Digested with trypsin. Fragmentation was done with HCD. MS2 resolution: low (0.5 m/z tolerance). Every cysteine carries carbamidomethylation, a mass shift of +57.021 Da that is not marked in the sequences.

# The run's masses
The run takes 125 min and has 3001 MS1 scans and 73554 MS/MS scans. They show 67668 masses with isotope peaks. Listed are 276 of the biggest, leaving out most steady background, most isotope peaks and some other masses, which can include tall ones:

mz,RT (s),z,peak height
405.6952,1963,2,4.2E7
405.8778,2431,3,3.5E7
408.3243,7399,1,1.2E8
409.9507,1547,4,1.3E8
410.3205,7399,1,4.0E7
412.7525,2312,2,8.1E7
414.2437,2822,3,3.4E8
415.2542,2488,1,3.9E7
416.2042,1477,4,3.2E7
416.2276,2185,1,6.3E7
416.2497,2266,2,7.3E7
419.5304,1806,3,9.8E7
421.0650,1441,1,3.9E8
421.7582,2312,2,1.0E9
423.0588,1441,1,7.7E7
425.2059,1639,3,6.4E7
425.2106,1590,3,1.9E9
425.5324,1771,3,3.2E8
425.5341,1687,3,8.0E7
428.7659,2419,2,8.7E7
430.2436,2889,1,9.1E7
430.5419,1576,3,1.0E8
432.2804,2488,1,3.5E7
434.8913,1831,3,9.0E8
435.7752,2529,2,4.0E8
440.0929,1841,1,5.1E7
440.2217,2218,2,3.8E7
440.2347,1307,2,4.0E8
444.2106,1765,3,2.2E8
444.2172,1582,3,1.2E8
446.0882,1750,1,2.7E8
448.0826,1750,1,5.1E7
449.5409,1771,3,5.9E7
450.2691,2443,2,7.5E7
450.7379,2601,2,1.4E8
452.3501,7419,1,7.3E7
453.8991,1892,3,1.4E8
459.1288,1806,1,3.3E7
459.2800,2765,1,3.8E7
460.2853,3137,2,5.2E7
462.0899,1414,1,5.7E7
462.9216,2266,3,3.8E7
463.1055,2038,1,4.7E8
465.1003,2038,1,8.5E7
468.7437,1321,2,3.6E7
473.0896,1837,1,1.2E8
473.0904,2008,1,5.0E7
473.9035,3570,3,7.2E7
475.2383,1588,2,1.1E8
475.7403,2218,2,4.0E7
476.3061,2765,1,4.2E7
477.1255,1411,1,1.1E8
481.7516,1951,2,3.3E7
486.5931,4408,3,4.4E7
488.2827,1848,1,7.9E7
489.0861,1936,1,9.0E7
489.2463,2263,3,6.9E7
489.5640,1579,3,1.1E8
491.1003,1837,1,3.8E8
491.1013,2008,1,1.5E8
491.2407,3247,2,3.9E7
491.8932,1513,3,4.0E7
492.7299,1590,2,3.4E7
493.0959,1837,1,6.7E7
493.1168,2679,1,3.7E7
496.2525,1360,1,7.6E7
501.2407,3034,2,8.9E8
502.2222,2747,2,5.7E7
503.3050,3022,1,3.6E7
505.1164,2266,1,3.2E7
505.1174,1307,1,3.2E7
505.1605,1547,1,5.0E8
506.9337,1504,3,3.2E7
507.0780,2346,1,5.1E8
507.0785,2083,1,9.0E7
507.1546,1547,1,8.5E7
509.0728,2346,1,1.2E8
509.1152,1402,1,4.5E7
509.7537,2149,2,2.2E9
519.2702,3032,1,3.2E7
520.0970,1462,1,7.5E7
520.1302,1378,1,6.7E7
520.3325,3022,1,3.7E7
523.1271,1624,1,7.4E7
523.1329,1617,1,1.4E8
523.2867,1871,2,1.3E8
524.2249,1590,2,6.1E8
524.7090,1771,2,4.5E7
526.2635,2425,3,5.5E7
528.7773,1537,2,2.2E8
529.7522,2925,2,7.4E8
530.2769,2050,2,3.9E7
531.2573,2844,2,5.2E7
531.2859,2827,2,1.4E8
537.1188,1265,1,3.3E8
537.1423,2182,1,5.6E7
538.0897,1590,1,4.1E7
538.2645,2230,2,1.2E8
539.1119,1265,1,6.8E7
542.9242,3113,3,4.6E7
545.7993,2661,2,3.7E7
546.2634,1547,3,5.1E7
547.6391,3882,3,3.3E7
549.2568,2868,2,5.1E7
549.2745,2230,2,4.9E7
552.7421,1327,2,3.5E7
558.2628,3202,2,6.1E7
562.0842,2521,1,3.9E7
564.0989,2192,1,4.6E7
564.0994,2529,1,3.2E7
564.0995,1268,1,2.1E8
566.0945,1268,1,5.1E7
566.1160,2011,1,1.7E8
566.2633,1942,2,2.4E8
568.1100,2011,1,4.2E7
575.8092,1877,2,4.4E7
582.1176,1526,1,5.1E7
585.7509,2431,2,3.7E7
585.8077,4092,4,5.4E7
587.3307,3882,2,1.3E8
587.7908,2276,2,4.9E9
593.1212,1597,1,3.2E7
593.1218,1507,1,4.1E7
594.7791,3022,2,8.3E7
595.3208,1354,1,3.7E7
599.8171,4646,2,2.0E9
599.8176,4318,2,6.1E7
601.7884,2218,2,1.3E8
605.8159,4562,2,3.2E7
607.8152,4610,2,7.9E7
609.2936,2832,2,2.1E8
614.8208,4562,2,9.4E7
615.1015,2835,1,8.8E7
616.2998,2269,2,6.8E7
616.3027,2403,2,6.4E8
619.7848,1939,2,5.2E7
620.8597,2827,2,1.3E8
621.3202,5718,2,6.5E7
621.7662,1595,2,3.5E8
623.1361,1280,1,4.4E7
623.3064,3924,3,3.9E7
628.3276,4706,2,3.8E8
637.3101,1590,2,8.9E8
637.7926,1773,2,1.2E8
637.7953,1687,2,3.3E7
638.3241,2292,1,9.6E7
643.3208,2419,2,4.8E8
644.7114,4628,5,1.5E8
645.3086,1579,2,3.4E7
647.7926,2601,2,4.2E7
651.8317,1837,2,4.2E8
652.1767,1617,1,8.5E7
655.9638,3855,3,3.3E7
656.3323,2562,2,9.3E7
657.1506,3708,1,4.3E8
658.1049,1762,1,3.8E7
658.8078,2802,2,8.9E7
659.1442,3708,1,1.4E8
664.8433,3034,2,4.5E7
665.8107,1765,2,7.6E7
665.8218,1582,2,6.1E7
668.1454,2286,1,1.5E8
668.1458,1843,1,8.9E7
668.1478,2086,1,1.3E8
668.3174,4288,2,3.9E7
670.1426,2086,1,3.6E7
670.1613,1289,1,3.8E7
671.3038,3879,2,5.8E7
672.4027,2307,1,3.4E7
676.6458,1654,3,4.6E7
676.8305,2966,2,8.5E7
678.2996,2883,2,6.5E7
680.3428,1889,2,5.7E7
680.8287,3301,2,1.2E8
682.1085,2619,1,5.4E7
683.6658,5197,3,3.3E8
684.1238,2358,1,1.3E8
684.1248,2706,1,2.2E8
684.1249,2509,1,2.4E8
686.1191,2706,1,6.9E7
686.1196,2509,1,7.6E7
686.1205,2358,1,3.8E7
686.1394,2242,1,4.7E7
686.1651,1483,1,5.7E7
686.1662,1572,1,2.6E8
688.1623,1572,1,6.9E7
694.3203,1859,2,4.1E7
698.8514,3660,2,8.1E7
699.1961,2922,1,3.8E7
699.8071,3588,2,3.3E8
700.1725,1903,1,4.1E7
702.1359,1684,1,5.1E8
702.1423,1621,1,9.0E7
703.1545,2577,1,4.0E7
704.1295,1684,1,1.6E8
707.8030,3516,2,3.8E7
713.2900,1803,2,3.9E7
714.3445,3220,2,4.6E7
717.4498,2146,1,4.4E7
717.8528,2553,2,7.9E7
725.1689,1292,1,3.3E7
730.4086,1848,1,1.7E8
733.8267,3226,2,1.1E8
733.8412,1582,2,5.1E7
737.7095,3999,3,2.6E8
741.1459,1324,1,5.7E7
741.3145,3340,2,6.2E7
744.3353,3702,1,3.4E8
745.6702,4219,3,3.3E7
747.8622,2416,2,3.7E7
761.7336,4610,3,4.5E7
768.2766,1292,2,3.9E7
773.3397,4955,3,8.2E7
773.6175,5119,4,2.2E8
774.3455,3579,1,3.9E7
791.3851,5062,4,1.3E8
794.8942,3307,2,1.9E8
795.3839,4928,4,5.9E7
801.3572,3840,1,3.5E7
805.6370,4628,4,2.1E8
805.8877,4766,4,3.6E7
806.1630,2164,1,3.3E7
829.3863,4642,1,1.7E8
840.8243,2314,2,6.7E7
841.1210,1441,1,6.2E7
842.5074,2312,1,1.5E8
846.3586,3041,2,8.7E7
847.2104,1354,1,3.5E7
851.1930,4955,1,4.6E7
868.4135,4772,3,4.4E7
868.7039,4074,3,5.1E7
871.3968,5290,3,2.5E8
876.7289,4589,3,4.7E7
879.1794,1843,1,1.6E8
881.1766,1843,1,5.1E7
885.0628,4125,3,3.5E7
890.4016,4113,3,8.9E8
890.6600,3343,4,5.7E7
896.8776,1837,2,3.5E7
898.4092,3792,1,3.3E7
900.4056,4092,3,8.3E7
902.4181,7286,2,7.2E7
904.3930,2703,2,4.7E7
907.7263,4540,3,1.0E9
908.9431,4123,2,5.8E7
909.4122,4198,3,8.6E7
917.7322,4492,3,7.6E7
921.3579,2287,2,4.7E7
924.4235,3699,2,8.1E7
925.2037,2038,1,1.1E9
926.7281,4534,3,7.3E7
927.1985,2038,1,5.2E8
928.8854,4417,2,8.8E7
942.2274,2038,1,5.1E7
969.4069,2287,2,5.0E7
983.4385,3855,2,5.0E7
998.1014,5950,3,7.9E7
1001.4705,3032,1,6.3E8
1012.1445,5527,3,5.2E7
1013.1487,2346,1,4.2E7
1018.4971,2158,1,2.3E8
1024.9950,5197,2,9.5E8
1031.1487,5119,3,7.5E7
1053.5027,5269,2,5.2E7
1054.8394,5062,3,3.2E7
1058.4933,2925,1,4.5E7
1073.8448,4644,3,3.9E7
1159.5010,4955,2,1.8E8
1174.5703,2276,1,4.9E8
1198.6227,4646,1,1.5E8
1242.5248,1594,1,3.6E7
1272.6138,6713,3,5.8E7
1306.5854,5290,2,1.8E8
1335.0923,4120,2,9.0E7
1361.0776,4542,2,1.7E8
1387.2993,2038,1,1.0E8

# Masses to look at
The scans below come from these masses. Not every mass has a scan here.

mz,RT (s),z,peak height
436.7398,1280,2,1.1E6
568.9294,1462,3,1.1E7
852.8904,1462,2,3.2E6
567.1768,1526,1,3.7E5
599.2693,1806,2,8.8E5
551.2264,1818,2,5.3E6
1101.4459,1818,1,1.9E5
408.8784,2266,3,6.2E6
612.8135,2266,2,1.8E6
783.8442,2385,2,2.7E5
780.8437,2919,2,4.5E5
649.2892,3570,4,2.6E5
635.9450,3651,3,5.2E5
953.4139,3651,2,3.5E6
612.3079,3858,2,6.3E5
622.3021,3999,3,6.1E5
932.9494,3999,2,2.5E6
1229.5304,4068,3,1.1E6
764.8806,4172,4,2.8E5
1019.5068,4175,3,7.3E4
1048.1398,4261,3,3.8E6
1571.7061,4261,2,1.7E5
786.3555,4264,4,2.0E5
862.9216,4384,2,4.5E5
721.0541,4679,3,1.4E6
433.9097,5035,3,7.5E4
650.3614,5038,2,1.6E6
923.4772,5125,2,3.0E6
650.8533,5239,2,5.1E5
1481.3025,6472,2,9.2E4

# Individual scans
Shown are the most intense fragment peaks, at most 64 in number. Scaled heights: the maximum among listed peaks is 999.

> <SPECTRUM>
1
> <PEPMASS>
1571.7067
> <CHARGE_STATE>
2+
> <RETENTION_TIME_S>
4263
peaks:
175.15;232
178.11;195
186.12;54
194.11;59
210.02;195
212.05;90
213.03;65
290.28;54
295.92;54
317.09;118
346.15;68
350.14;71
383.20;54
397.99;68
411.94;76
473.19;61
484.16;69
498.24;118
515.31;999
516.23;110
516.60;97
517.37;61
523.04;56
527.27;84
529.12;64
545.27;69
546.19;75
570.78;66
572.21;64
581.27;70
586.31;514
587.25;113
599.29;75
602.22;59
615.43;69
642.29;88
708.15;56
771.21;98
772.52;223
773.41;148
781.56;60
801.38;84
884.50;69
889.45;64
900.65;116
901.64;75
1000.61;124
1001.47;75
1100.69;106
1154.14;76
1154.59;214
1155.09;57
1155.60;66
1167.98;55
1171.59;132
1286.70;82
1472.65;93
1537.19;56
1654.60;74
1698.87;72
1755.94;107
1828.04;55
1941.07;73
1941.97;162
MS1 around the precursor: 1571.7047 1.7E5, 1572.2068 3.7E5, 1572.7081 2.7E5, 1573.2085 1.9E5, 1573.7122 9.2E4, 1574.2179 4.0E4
Candidate sequences:
1. CGVLDDETQLAGGAGPEGEDATVQWAPQDR, probability 99%
Assigned peaks: 175.15 y1; 290.28 y2; 317.09 b3; 498.24 y4-NH3; 515.31 y4; 516.23 y4 isotope; 527.27 b5-H2O; 545.27 b5; 586.31 y5; 587.25 y5 isotope; 642.29 b6-H2O; 771.21 b7-H2O; 772.52 y6; 900.65 y7; 901.64 y7 isotope; 1000.61 b9-H2O; 1100.69 y9; 1154.59 y10-NH3; 1171.59 y10; 1286.70 y11; 1472.65 y13; 1698.87 y15; 1755.94 y16; 1941.07 y19

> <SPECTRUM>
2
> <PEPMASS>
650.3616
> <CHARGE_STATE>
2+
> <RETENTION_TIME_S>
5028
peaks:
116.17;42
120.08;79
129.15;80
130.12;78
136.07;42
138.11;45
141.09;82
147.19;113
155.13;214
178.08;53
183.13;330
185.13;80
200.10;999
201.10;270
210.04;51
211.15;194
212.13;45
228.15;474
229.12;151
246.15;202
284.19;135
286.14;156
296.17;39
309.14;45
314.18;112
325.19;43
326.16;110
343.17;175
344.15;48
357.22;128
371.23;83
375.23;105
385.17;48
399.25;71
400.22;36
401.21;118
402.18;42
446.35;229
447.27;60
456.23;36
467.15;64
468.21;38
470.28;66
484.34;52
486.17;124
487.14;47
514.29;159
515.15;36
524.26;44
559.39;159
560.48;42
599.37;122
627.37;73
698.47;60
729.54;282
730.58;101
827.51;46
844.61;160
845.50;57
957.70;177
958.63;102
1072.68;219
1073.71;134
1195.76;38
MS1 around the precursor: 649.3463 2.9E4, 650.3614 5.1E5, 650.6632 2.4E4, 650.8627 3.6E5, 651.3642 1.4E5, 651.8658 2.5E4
Candidate sequences:
1. NLDLDGIIAEVK, probability 99%
Assigned peaks: 129.15 y1-H2O; 147.19 y1; 200.10 a2; 211.15 b2-NH3; 228.15 b2; 246.15 y2; 325.19 b3-H2O; 326.16 b3-NH3; 343.17 b3; 357.22 y3-H2O; 375.23 y3; 446.35 y4; 447.27 y4 isotope; 456.23 b4; 559.39 y5; 560.48 y5 isotope; 729.54 y7; 730.58 y7 isotope; 827.51 y8-NH3; 844.61 y8; 845.50 y8 isotope; 957.70 y9; 958.63 y9 isotope; 1072.68 y10; 1073.71 y10 isotope

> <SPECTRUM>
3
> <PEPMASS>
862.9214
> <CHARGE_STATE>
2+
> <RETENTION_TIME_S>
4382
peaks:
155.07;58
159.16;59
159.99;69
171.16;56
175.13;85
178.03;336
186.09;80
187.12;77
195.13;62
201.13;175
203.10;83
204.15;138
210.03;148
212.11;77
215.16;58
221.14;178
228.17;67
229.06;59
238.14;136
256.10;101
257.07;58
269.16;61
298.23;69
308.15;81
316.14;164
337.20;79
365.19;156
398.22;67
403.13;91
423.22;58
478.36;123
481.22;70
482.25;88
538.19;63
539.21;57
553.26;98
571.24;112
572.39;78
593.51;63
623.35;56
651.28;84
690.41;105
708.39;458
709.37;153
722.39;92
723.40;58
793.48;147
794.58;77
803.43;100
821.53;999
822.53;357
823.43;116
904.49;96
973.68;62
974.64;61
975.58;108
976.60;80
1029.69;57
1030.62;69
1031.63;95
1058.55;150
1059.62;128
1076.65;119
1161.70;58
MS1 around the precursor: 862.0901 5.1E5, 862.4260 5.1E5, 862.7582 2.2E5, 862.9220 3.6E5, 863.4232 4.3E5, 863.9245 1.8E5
Candidate sequences:
1. AVGHLDDLPGTLSDLSD, probability 99%
Assigned peaks: 171.16 b2; 203.10 y2-H2O; 204.15 y2-NH3; 221.14 y2; 228.17 b3; 337.20 a4; 365.19 b4; 478.36 b5; 593.51 b6; 690.41 b7-H2O; 708.39 b7; 709.37 b7 isotope; 793.48 a8; 803.43 b8-H2O; 821.53 b8; 822.53 b8 isotope; 904.49 y9; 975.58 b10; 976.60 b10 isotope; 1058.55 b11-H2O; 1059.62 b11-H2O isotope; 1076.65 b11; 1161.70 a12

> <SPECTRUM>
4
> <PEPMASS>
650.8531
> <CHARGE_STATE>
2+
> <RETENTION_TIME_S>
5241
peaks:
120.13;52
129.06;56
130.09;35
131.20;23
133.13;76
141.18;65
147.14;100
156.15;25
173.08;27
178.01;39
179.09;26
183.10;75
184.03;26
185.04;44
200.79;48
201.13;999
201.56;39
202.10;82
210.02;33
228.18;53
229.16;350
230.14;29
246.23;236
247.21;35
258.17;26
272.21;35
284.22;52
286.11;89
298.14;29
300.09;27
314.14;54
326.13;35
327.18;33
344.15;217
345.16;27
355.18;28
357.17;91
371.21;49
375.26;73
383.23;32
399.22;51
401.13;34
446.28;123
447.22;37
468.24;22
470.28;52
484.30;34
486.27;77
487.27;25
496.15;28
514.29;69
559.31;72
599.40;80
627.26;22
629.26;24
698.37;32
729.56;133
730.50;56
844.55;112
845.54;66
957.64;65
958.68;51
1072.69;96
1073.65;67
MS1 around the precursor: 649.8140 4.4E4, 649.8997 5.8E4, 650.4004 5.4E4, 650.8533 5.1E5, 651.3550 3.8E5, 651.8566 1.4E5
Compared with scan 2, the neutral mass is about 0.98 Da heavier. The peaks in common include that scan's y2, y3, y4, y5, y7, y8, y9 and y10.
Candidate sequences:
1. N[+0.9840]LDLDGIIAEVK, probability 95%
Assigned peaks: 147.14 y1; 201.13 a2; 228.18 y2-H2O; 229.16 b2; 246.23 y2; 326.13 b3-H2O; 344.15 b3; 357.17 y3-H2O; 375.26 y3; 446.28 y4; 447.22 y4 isotope; 559.31 y5; 629.26 b6; 729.56 y7; 730.50 y7 isotope; 844.55 y8; 845.54 y8 isotope; 957.64 y9; 1072.69 y10; 1073.65 y10 isotope

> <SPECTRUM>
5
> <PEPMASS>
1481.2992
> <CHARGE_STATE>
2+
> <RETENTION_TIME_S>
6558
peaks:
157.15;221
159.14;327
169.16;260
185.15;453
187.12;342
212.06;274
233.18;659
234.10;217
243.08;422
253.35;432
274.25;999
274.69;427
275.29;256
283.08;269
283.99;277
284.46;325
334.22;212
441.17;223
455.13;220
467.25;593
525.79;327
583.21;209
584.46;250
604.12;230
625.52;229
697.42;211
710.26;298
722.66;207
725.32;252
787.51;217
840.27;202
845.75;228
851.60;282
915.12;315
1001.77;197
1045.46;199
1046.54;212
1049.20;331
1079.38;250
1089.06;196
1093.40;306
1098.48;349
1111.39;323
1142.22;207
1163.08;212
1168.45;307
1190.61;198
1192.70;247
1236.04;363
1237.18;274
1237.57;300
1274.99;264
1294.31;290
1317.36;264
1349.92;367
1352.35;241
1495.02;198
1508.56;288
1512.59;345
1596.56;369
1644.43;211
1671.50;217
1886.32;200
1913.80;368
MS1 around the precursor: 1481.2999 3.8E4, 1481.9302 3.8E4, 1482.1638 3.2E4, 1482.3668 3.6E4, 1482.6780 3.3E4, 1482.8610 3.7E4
Candidate sequences: no reliable match

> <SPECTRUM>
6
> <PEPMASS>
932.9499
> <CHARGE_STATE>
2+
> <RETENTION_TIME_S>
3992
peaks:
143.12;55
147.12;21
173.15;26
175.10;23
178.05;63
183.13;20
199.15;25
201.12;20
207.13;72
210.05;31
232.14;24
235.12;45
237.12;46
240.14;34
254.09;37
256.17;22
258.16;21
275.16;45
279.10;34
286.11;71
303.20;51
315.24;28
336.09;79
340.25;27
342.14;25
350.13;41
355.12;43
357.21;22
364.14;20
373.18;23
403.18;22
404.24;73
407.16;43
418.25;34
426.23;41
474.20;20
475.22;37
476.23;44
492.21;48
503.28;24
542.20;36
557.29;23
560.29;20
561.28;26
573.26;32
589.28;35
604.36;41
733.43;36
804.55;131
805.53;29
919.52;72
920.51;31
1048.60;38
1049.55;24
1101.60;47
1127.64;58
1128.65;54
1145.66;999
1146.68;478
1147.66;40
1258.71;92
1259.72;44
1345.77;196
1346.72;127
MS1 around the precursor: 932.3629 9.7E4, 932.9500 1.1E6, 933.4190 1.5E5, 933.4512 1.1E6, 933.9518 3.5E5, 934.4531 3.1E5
Candidate sequences:
1. AYDGLSLPEDAETVTAGR, probability 99%
Assigned peaks: 175.10 y1; 207.13 a2; 232.14 y2; 235.12 b2; 303.20 y3; 350.13 b3; 404.24 y4; 407.16 b4; 492.21 a5; 503.28 y5; 589.28 b6-H2O; 604.36 y6; 733.43 y7; 804.55 y8; 805.53 y8 isotope; 919.52 y9; 920.51 y9 isotope; 1048.60 y10; 1049.55 y10 isotope; 1127.64 y11-H2O; 1145.66 y11; 1146.68 y11 isotope; 1258.71 y12; 1259.72 y12 isotope; 1345.77 y13; 1346.72 y13 isotope

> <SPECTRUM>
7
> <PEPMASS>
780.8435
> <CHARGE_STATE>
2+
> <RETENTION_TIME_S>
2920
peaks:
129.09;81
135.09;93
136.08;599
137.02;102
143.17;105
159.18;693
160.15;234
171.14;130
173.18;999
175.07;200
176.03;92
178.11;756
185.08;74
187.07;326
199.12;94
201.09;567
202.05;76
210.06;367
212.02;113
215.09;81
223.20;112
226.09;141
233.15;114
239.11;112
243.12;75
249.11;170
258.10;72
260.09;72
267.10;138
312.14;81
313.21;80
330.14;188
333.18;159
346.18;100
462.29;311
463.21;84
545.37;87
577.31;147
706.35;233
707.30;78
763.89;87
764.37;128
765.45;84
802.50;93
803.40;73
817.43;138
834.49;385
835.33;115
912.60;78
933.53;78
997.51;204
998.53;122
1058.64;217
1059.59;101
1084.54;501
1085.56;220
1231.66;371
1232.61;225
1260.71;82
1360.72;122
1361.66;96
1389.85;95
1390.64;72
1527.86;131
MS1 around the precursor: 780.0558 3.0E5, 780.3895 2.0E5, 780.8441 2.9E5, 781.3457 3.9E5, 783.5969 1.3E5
Candidate sequences:
1. SLEFSYQEDESAR, probability 99%
Assigned peaks: 136.08 imm(Y); 173.18 a2; 175.07 y1; 201.09 b2; 312.14 b3-H2O; 330.14 b3; 333.18 y3; 462.29 y4; 463.21 y4 isotope; 577.31 y5; 706.35 y6; 707.30 y6 isotope; 817.43 y7-NH3; 834.49 y7; 835.33 y7 isotope; 997.51 y8; 998.53 y8 isotope; 1084.54 y9; 1085.56 y9 isotope; 1231.66 y10; 1232.61 y10 isotope; 1360.72 y11; 1361.66 y11 isotope

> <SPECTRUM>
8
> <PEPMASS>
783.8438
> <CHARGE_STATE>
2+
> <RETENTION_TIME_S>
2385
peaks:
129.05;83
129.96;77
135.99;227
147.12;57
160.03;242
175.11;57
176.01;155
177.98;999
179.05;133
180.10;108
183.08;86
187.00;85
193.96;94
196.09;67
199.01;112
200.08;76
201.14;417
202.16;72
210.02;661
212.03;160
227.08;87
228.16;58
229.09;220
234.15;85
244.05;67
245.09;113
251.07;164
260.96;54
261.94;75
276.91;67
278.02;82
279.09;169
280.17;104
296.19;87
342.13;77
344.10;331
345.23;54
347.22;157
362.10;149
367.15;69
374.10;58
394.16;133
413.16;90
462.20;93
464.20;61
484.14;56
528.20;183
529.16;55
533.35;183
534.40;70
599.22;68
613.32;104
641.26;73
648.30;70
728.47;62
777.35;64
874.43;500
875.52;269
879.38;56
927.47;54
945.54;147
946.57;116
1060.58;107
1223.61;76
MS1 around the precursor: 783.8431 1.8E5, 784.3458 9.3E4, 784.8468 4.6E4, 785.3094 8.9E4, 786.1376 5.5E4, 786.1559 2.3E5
Candidate sequences:
1. VEDYDAPEDADLSK, probability 99%
Assigned peaks: 129.05 y1-H2O; 135.99 imm(Y); 147.12 y1; 201.14 a2; 229.09 b2; 234.15 y2; 344.10 b3; 347.22 y3; 462.20 y4; 464.20 y9-H2O++; 533.35 y5; 534.40 y5 isotope; 648.30 y6; 777.35 y7; 874.43 y8; 875.52 y8 isotope; 927.47 y9-H2O; 945.54 y9; 1060.58 y10; 1223.61 y11

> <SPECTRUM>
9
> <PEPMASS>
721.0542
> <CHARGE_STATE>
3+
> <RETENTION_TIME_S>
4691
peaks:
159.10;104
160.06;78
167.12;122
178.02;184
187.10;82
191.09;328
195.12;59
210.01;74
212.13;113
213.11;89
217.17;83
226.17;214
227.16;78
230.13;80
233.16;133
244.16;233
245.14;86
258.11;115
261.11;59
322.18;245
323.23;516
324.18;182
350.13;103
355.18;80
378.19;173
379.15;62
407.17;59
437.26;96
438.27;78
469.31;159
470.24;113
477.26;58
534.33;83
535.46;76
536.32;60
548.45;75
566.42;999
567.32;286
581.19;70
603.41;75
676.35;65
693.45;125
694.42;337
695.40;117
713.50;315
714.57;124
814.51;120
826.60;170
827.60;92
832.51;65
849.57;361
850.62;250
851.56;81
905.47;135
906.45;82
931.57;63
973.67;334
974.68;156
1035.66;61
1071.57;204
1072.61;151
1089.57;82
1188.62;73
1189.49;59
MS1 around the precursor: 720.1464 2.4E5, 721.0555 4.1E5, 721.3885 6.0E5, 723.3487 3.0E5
Candidate sequences:
1. CPPPELPGGPSVFIFPPKPK, probability 99%
Assigned peaks: 226.17 y2-H2O; 230.13 a2; 244.16 y2; 258.11 b2; 355.18 b3; 469.31 y4; 548.45 y5-H2O; 566.42 y5; 567.32 y5 isotope; 581.19 b5; 603.41 y17+++; 676.35 b6-H2O; 694.42 b6; 695.40 b6 isotope; 713.50 y6; 714.57 y6 isotope; 826.60 y7; 827.60 y7 isotope; 905.47 b9; 906.45 b9 isotope; 973.67 y8; 974.68 y8 isotope; 1071.57 b11-H2O; 1089.57 b11; 1188.62 b12; 1189.49 b12 isotope

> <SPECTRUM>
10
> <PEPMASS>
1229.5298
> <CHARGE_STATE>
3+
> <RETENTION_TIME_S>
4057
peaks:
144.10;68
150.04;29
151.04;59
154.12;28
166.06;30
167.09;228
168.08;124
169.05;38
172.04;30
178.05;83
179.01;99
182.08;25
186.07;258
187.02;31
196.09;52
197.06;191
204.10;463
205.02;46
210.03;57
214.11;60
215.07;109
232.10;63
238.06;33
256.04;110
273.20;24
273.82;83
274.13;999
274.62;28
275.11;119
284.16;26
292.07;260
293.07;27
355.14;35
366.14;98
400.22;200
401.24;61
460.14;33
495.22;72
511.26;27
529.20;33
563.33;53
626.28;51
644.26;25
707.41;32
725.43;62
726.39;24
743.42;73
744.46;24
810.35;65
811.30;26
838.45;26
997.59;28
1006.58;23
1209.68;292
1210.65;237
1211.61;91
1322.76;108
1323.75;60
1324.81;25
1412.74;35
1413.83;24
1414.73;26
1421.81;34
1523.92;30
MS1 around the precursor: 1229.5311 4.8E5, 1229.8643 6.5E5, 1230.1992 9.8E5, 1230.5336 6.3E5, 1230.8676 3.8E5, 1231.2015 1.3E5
Candidate sequences:
1. VDVIAGSSKMKGFSSSESESTSESSSSDSEDSETGPA isolated at M+1, probability 35%
2. another sequence or form, probability 65%
Assigned peaks: 197.06 b2-H2O; 215.07 b2; 1209.68 b24++

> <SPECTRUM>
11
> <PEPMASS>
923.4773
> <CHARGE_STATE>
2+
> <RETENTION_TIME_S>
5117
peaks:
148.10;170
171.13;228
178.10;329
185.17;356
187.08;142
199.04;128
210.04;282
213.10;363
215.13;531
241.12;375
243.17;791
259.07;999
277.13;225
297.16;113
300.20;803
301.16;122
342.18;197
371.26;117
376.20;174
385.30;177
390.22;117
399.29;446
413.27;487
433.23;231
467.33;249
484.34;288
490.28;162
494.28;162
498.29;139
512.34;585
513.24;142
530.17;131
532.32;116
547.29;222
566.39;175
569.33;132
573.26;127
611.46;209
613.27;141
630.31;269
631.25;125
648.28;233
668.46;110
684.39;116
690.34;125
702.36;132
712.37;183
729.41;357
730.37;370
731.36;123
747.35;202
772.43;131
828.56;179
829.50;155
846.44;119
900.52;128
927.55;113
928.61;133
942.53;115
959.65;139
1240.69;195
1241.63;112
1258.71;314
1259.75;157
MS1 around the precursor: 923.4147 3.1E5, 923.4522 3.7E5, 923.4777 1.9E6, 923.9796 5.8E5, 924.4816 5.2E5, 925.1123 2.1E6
Candidate sequences:
1. LGELVVGPYDNTVVLEE, probability 99%
Assigned peaks: 148.10 y1; 171.13 b2; 259.07 y2-H2O; 277.13 y2; 300.20 b3; 385.30 a4; 390.22 y3; 413.27 b4; 484.34 a5; 494.28 b5-H2O; 512.34 b5; 513.24 b5 isotope; 611.46 b6; 668.46 b7; 900.52 a9 or y8-H2O; 928.61 b9; 1240.69 b12-H2O; 1258.71 b12; 1259.75 b12 isotope

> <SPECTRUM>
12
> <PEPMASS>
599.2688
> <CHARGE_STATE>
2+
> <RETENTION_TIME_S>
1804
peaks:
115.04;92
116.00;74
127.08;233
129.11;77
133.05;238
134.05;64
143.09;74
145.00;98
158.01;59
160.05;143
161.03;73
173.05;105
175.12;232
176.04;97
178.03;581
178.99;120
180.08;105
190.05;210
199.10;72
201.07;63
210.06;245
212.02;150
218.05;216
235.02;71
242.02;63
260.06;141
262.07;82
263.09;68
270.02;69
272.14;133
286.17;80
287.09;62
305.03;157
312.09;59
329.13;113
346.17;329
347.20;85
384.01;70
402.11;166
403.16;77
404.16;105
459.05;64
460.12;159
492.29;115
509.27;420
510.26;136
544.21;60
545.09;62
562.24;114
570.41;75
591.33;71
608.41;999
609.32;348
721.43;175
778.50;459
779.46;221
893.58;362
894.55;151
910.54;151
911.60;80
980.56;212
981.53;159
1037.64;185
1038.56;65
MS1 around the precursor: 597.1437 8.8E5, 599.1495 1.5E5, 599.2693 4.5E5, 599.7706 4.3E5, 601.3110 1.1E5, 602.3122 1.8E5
Candidate sequences:
1. CGSDGIVYGNR, probability 99%
Assigned peaks: 133.05 a1; 175.12 y1; 190.05 a2; 201.07 b2-NH3; 218.05 b2; 272.14 y2-NH3; 305.03 b3; 329.13 y3-NH3; 346.17 y3; 402.11 b4-H2O; 459.05 b5-H2O; 492.29 y4-NH3; 509.27 y4; 510.26 y4 isotope; 562.24 a6; 591.33 y5-NH3; 608.41 y5; 609.32 y5 isotope; 721.43 y6; 778.50 y7; 779.46 y7 isotope; 893.58 y8; 894.55 y8 isotope; 980.56 y9; 981.53 y9 isotope; 1037.64 y10; 1038.56 y10 isotope

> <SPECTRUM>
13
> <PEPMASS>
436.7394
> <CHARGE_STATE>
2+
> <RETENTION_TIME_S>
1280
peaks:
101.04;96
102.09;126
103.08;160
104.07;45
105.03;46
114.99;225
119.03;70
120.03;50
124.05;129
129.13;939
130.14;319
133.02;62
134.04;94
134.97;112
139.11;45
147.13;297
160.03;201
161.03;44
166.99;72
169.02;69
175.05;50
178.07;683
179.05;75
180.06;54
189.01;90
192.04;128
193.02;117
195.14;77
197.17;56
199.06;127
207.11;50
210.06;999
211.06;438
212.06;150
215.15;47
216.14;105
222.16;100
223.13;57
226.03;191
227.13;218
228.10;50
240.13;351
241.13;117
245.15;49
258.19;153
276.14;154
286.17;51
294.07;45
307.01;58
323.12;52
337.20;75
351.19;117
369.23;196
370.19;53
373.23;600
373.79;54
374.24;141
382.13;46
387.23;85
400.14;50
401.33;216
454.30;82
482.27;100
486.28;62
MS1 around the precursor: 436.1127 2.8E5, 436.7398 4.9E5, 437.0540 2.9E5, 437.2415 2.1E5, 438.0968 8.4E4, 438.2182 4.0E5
Candidate sequences:
1. EKEIPEK, probability 95%
Assigned peaks: 102.09 a1; 129.13 y1-H2O; 147.13 y1; 240.13 b2-H2O; 258.19 b2; 276.14 y2; 369.23 b3-H2O; 373.23 y3; 387.23 b3; 482.27 b4-H2O; 486.28 y4

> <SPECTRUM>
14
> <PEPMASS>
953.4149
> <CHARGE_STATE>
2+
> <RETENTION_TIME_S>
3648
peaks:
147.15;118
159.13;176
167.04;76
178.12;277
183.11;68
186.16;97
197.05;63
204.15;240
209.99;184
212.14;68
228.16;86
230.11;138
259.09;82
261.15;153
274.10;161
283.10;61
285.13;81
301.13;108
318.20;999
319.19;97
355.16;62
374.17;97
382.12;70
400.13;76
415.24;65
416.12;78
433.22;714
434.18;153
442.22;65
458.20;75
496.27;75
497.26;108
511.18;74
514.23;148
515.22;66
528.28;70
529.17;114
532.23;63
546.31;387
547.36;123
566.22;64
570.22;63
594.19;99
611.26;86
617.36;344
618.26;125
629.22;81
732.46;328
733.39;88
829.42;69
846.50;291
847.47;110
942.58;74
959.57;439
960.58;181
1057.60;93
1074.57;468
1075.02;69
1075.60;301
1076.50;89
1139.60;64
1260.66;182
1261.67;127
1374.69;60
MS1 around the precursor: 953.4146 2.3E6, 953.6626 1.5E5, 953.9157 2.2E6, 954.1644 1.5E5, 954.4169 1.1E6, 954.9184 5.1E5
Candidate sequences:
1. GTSGNDNWDLNDALDGGGK, probability 99%
Assigned peaks: 147.15 y1; 186.16 y2-H2O; 204.15 y2; 228.16 b3-H2O; 261.15 y3; 285.13 b4-H2O; 301.13 y4-NH3; 318.20 y4; 400.13 b5-NH3; 415.24 y5-H2O; 416.12 y5-NH3; 433.22 y5; 434.18 y5 isotope; 514.23 b6-H2O; 528.28 y6-H2O; 532.23 b6; 546.31 y6; 547.36 y6 isotope; 617.36 y7; 629.22 b7-NH3; 732.46 y8; 733.39 y8 isotope; 829.42 y9-NH3; 846.50 y9; 847.47 y9 isotope; 942.58 y10-NH3; 959.57 y10; 960.58 y10 isotope; 1057.60 y11-NH3; 1074.57 y11; 1260.66 y12; 1261.67 y12 isotope; 1374.69 y13

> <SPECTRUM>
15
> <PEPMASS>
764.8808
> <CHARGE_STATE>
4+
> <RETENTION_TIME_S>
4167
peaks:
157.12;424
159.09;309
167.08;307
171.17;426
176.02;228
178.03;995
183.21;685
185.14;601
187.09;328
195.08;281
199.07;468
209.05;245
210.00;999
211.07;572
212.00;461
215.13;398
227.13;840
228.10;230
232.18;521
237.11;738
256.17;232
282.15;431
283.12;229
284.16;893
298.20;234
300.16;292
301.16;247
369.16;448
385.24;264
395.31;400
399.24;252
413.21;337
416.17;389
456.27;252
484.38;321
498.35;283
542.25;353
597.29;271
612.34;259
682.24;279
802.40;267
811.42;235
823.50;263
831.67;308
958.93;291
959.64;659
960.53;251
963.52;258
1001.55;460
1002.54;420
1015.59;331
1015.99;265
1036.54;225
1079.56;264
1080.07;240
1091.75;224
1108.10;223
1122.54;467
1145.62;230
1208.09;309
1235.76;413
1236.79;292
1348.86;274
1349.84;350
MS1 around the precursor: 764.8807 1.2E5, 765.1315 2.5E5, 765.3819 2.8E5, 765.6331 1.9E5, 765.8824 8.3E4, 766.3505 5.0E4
Candidate sequences:
1. LPTTLELGHCIIHAENDDKPEGLSPSVN, probability 90%
Assigned peaks: 183.21 a2; 232.18 y2; 284.16 a3; 399.24 y4-NH3; 413.21 b4; 416.17 y4; 498.35 a5; 802.40 y8; 958.93 y18-H2O++; 1015.59 b18++; 1079.56 b19++; 1122.54 b10; 1235.76 b11; 1236.79 b11 isotope; 1348.86 b12

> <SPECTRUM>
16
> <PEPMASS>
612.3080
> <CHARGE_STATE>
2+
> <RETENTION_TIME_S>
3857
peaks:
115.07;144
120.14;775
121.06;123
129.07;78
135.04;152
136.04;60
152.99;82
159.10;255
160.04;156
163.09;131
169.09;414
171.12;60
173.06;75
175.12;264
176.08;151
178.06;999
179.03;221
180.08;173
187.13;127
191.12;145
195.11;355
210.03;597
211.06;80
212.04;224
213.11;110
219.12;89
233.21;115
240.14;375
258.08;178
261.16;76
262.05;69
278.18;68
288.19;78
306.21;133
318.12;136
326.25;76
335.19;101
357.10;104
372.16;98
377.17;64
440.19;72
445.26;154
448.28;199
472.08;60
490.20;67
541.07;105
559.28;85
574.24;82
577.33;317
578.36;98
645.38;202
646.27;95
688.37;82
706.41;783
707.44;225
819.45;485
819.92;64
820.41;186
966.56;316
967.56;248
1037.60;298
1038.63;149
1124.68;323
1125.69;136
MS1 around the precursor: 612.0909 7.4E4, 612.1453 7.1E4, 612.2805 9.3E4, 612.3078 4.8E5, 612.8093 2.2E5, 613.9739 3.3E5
Candidate sequences:
1. VSAFLEEICR, probability 99%
Assigned peaks: 120.14 imm(F); 159.10 a2; 169.09 b2-H2O; 175.12 y1; 187.13 b2; 240.14 b3-H2O; 258.08 b3; 318.12 y2-NH3; 335.19 y2; 377.17 a4; 448.28 y3; 559.28 y4-H2O; 577.33 y4; 578.36 y4 isotope; 688.37 y5-H2O; 706.41 y5; 707.44 y5 isotope; 819.45 y6; 966.56 y7; 967.56 y7 isotope; 1037.60 y8; 1038.63 y8 isotope; 1124.68 y9; 1125.69 y9 isotope

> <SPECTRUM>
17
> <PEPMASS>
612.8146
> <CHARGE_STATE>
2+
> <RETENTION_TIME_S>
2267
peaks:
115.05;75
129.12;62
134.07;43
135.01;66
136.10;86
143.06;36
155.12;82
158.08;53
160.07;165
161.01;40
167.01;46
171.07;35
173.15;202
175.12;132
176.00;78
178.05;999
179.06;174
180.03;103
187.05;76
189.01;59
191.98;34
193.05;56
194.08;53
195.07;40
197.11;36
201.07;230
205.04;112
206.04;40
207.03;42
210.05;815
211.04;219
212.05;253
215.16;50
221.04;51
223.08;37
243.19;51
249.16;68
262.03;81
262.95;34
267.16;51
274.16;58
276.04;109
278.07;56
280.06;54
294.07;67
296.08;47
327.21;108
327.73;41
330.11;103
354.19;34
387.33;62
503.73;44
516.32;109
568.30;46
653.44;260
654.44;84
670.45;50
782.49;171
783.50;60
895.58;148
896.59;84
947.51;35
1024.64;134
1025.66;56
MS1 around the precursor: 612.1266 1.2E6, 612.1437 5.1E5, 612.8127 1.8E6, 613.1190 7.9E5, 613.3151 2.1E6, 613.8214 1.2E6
Candidate sequences:
1. AEELEHELVR, probability 99%
Assigned peaks: 158.08 y1-NH3; 173.15 a2; 175.12 y1; 201.07 b2; 274.16 y2; 327.21 y5++; 330.11 b3; 387.33 y3; 516.32 y4; 653.44 y5; 654.44 y5 isotope; 782.49 y6; 783.50 y6 isotope; 895.58 y7; 896.59 y7 isotope; 1024.64 y8; 1025.66 y8 isotope

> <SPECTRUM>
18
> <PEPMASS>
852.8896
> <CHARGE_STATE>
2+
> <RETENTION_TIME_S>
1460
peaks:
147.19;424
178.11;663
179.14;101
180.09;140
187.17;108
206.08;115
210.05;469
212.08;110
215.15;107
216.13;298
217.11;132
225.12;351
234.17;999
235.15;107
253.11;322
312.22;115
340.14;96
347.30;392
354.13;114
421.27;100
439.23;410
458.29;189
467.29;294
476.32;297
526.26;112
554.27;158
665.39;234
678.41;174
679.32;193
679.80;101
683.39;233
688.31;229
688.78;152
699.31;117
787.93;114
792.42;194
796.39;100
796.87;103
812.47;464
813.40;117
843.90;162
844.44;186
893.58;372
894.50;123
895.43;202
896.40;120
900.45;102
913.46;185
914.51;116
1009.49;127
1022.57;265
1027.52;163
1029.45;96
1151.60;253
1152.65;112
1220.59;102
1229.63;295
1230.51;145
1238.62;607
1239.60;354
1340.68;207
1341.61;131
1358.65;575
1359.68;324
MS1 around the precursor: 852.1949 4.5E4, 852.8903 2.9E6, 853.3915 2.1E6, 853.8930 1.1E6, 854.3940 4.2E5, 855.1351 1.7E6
Candidate sequences:
1. LTDHSEETNSDELSK, probability 90%
Assigned peaks: 147.19 y1; 187.17 a2; 215.15 b2; 234.17 y2; 312.22 b3-H2O; 347.30 y3; 458.29 y4-H2O; 467.29 b4; 476.32 y4; 526.26 a5; 554.27 b5; 665.39 b6-H2O; 678.41 y6; 683.39 b6; 688.31 y12++; 792.42 y7; 796.39 y14++; 812.47 b7; 813.40 b7 isotope; 843.90 precursor-H2O++; 893.58 y8; 894.50 y8 isotope; 895.43 b8-H2O; 896.40 b8-H2O isotope; 913.46 b8; 914.51 b8 isotope; 1009.49 b9-H2O; 1022.57 y9; 1027.52 b9; 1151.60 y10; 1152.65 y10 isotope; 1220.59 y11-H2O; 1229.63 b11; 1230.51 b11 isotope; 1238.62 y11; 1239.60 y11 isotope; 1340.68 b12-H2O; 1358.65 b12; 1359.68 b12 isotope

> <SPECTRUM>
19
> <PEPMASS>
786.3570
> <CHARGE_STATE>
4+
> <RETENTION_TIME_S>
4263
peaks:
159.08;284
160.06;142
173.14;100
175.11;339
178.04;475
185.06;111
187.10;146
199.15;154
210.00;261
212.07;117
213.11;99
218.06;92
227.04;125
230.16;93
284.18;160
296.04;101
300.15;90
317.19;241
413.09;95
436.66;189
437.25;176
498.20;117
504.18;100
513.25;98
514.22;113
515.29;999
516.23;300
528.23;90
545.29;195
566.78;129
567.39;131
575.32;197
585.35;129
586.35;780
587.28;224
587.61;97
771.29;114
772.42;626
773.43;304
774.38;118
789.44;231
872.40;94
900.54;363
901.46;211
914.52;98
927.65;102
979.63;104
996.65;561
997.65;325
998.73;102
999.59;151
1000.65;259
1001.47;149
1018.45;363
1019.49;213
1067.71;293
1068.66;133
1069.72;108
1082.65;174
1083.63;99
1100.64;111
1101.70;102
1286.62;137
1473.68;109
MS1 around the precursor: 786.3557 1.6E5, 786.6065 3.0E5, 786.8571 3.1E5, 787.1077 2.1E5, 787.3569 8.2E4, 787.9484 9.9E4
The same neutral mass as scan 1, at another charge and at about the same time. Recurring here: scan 1's b5, y1, y4, y5, y6, y7, y9 and y11.
Candidate sequences:
1. CGVLDDETQLAGGAGPEGEDATVQWAPQDR, probability 90%
Assigned peaks: 159.08 imm(W); 175.11 y1; 218.06 b2; 317.19 b3; 515.29 y4; 516.23 y4 isotope; 545.29 b5; 586.35 y5; 587.28 y5 isotope; 771.29 b7-H2O or b16++; 772.42 y6; 773.43 y6 isotope; 789.44 b7; 872.40 b8-H2O; 900.54 y7; 901.46 y7 isotope; 999.59 y8; 1018.45 b9; 1019.49 b9 isotope; 1082.65 y9-H2O; 1083.63 y9-H2O isotope; 1100.64 y9; 1286.62 y11

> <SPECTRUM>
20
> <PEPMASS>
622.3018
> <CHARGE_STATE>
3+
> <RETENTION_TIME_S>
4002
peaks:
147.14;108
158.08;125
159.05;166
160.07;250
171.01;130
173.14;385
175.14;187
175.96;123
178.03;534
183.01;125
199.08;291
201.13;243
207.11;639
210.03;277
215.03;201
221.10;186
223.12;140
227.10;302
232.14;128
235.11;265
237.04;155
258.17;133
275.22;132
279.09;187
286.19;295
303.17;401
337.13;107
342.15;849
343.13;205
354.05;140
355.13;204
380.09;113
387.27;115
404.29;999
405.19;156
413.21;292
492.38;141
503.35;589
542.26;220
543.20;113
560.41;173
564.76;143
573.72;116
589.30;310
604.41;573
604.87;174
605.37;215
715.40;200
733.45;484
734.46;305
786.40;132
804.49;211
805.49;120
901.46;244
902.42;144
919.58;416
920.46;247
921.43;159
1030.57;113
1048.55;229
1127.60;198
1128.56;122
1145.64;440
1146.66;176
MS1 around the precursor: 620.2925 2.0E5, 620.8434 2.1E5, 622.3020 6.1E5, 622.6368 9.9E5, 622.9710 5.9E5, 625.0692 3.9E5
Same neutral mass as scan 6, in a different charge state and at about the same time. The peaks in common include scan 6's y4, y5, y6, y7, y8, y9, y10 and y11.
Candidate sequences:
1. AYDGLSLPEDAETVTAGR, probability 99%
Assigned peaks: 175.14 y1; 207.11 a2; 232.14 y2; 235.11 b2; 286.19 y3-NH3; 303.17 y3; 387.27 y4-NH3; 404.29 y4; 405.19 y4 isotope; 503.35 y5; 589.30 b6-H2O; 604.41 y6; 715.40 y7-H2O; 733.45 y7; 804.49 y8; 805.49 y8 isotope; 901.46 y9-H2O; 902.42 y9-H2O isotope; 919.58 y9; 920.46 y9 isotope; 1030.57 y10-H2O; 1048.55 y10; 1127.60 y11-H2O; 1128.56 y11-H2O isotope; 1145.64 y11; 1146.66 y11 isotope

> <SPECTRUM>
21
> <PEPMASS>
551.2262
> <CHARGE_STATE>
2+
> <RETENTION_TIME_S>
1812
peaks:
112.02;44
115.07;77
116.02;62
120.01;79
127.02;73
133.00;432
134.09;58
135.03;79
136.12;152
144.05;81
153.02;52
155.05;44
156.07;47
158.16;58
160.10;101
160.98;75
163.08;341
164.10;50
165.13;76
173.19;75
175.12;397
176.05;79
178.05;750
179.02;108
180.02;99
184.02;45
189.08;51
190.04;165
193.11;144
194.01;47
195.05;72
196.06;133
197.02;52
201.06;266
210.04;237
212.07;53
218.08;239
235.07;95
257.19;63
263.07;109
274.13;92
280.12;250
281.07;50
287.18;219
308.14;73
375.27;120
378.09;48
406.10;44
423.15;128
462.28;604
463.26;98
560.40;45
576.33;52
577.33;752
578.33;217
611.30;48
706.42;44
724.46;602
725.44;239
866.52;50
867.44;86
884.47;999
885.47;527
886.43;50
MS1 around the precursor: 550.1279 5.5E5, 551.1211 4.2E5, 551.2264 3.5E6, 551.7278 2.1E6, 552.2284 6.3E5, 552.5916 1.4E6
Candidate sequences:
1. GCCFDSTVR, probability 99%
Assigned peaks: 120.01 imm(F); 158.16 y1-NH3; 175.12 y1; 190.04 a2; 201.06 b2-NH3; 218.08 b2; 257.19 y2-NH3; 274.13 y2; 375.27 y3; 378.09 b3; 462.28 y4; 463.26 y4 isotope; 577.33 y5; 578.33 y5 isotope; 706.42 y6-H2O; 724.46 y6; 725.44 y6 isotope; 867.44 y7-NH3; 884.47 y7; 885.47 y7 isotope

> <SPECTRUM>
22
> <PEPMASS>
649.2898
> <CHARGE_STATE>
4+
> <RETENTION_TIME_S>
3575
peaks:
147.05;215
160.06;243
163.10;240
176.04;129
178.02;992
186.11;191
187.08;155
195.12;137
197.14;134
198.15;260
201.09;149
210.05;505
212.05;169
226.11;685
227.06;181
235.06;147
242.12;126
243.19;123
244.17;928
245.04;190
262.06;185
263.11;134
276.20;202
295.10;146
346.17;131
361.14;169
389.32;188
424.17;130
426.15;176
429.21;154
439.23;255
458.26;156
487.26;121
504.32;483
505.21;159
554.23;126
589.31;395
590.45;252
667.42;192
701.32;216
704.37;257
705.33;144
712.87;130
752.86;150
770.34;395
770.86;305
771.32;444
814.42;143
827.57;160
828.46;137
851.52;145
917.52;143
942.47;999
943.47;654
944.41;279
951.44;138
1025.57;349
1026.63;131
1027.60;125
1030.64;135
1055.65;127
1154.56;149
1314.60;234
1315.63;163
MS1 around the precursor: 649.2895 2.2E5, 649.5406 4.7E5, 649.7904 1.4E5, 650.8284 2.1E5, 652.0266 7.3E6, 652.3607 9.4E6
Candidate sequences:
1. KLFDYCDIPQCESSFDCGKPK, probability 99%
Assigned peaks: 147.05 y1; 195.12 b3++; 226.11 y2-H2O; 242.12 b2; 244.17 y2; 389.32 b3; 429.21 y4; 439.23 y11+++; 487.26 b4-NH3; 504.32 b4; 505.21 b4 isotope; 589.31 y5; 667.42 b5; 704.37 y6; 705.33 y6 isotope; 770.34 y13++; 851.52 y7; 942.47 b7; 943.47 b7 isotope; 1025.57 y9; 1026.63 y9 isotope; 1055.65 b8; 1154.56 y10; 1314.60 y11; 1315.63 y11 isotope

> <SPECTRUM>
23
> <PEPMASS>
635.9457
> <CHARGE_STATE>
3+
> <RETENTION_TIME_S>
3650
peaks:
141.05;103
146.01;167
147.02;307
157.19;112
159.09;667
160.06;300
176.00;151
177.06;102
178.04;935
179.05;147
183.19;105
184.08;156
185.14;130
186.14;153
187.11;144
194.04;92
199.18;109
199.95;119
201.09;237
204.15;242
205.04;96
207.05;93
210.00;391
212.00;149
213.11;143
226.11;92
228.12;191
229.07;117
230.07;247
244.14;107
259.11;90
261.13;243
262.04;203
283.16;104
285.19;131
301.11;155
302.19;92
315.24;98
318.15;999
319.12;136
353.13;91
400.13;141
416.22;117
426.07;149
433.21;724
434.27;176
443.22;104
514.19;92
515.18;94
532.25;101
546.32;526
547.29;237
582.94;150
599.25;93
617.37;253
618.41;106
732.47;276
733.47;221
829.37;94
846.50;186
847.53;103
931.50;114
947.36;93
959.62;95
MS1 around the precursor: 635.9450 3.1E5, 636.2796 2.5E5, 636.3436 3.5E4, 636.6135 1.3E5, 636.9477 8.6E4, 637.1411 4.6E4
The same neutral mass as scan 14, at another charge and at about the same time. The peaks in common include that scan's y2, y3, y4, y5, y6, y7, y8 and y9.
Candidate sequences:
1. GTSGNDNWDLNDALDGGGK, probability 99%
Assigned peaks: 141.05 b2-H2O; 147.02 y1; 186.14 y2-H2O; 204.15 y2; 228.12 b3-H2O; 244.14 y3-NH3; 261.13 y3; 318.15 y4; 400.13 b5-NH3; 416.22 y5-NH3; 433.21 y5; 434.27 y5 isotope; 514.19 b6-H2O; 515.18 b6-NH3; 532.25 b6; 546.32 y6; 547.29 y6 isotope; 617.37 y7; 618.41 y7 isotope; 732.47 y8; 846.50 y9; 847.53 y9 isotope; 947.36 b9

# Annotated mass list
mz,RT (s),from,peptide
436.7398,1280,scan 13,EKEIPEK
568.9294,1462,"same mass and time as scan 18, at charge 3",LTDHSEETNSDELSK
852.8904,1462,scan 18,LTDHSEETNSDELSK
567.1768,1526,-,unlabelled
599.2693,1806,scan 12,CGSDGIVYGNR
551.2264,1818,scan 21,GCCFDSTVR
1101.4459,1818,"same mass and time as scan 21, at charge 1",GCCFDSTVR
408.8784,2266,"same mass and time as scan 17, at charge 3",AEELEHELVR
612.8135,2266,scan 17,AEELEHELVR
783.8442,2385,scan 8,VEDYDAPEDADLSK
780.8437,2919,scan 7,SLEFSYQEDESAR
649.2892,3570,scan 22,KLFDYCDIPQCESSFDCGKPK
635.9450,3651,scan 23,GTSGNDNWDLNDALDGGGK
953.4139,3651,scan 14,GTSGNDNWDLNDALDGGGK
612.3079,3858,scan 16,VSAFLEEICR
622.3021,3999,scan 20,AYDGLSLPEDAETVTAGR
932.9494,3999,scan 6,AYDGLSLPEDAETVTAGR
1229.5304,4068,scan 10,VDVIAGSSKMKGFSSSESESTSESSSSDSEDSETGPA isolated at M+1 (only a guess)
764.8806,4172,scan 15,LPTTLELGHCIIHAENDDKPEGLSPSVN
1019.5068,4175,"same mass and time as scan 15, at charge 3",LPTTLELGHCIIHAENDDKPEGLSPSVN
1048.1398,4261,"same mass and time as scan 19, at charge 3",CGVLDDETQLAGGAGPEGEDATVQWAPQDR
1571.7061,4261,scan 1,CGVLDDETQLAGGAGPEGEDATVQWAPQDR
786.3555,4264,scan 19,CGVLDDETQLAGGAGPEGEDATVQWAPQDR
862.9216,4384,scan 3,AVGHLDDLPGTLSDLSD
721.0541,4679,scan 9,CPPPELPGGPSVFIFPPKPK
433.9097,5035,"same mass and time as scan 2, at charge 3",NLDLDGIIAEVK
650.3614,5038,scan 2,NLDLDGIIAEVK
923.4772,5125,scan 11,LGELVVGPYDNTVVLEE
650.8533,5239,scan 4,N[+0.9840]LDLDGIIAEVK
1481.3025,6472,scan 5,unlabelled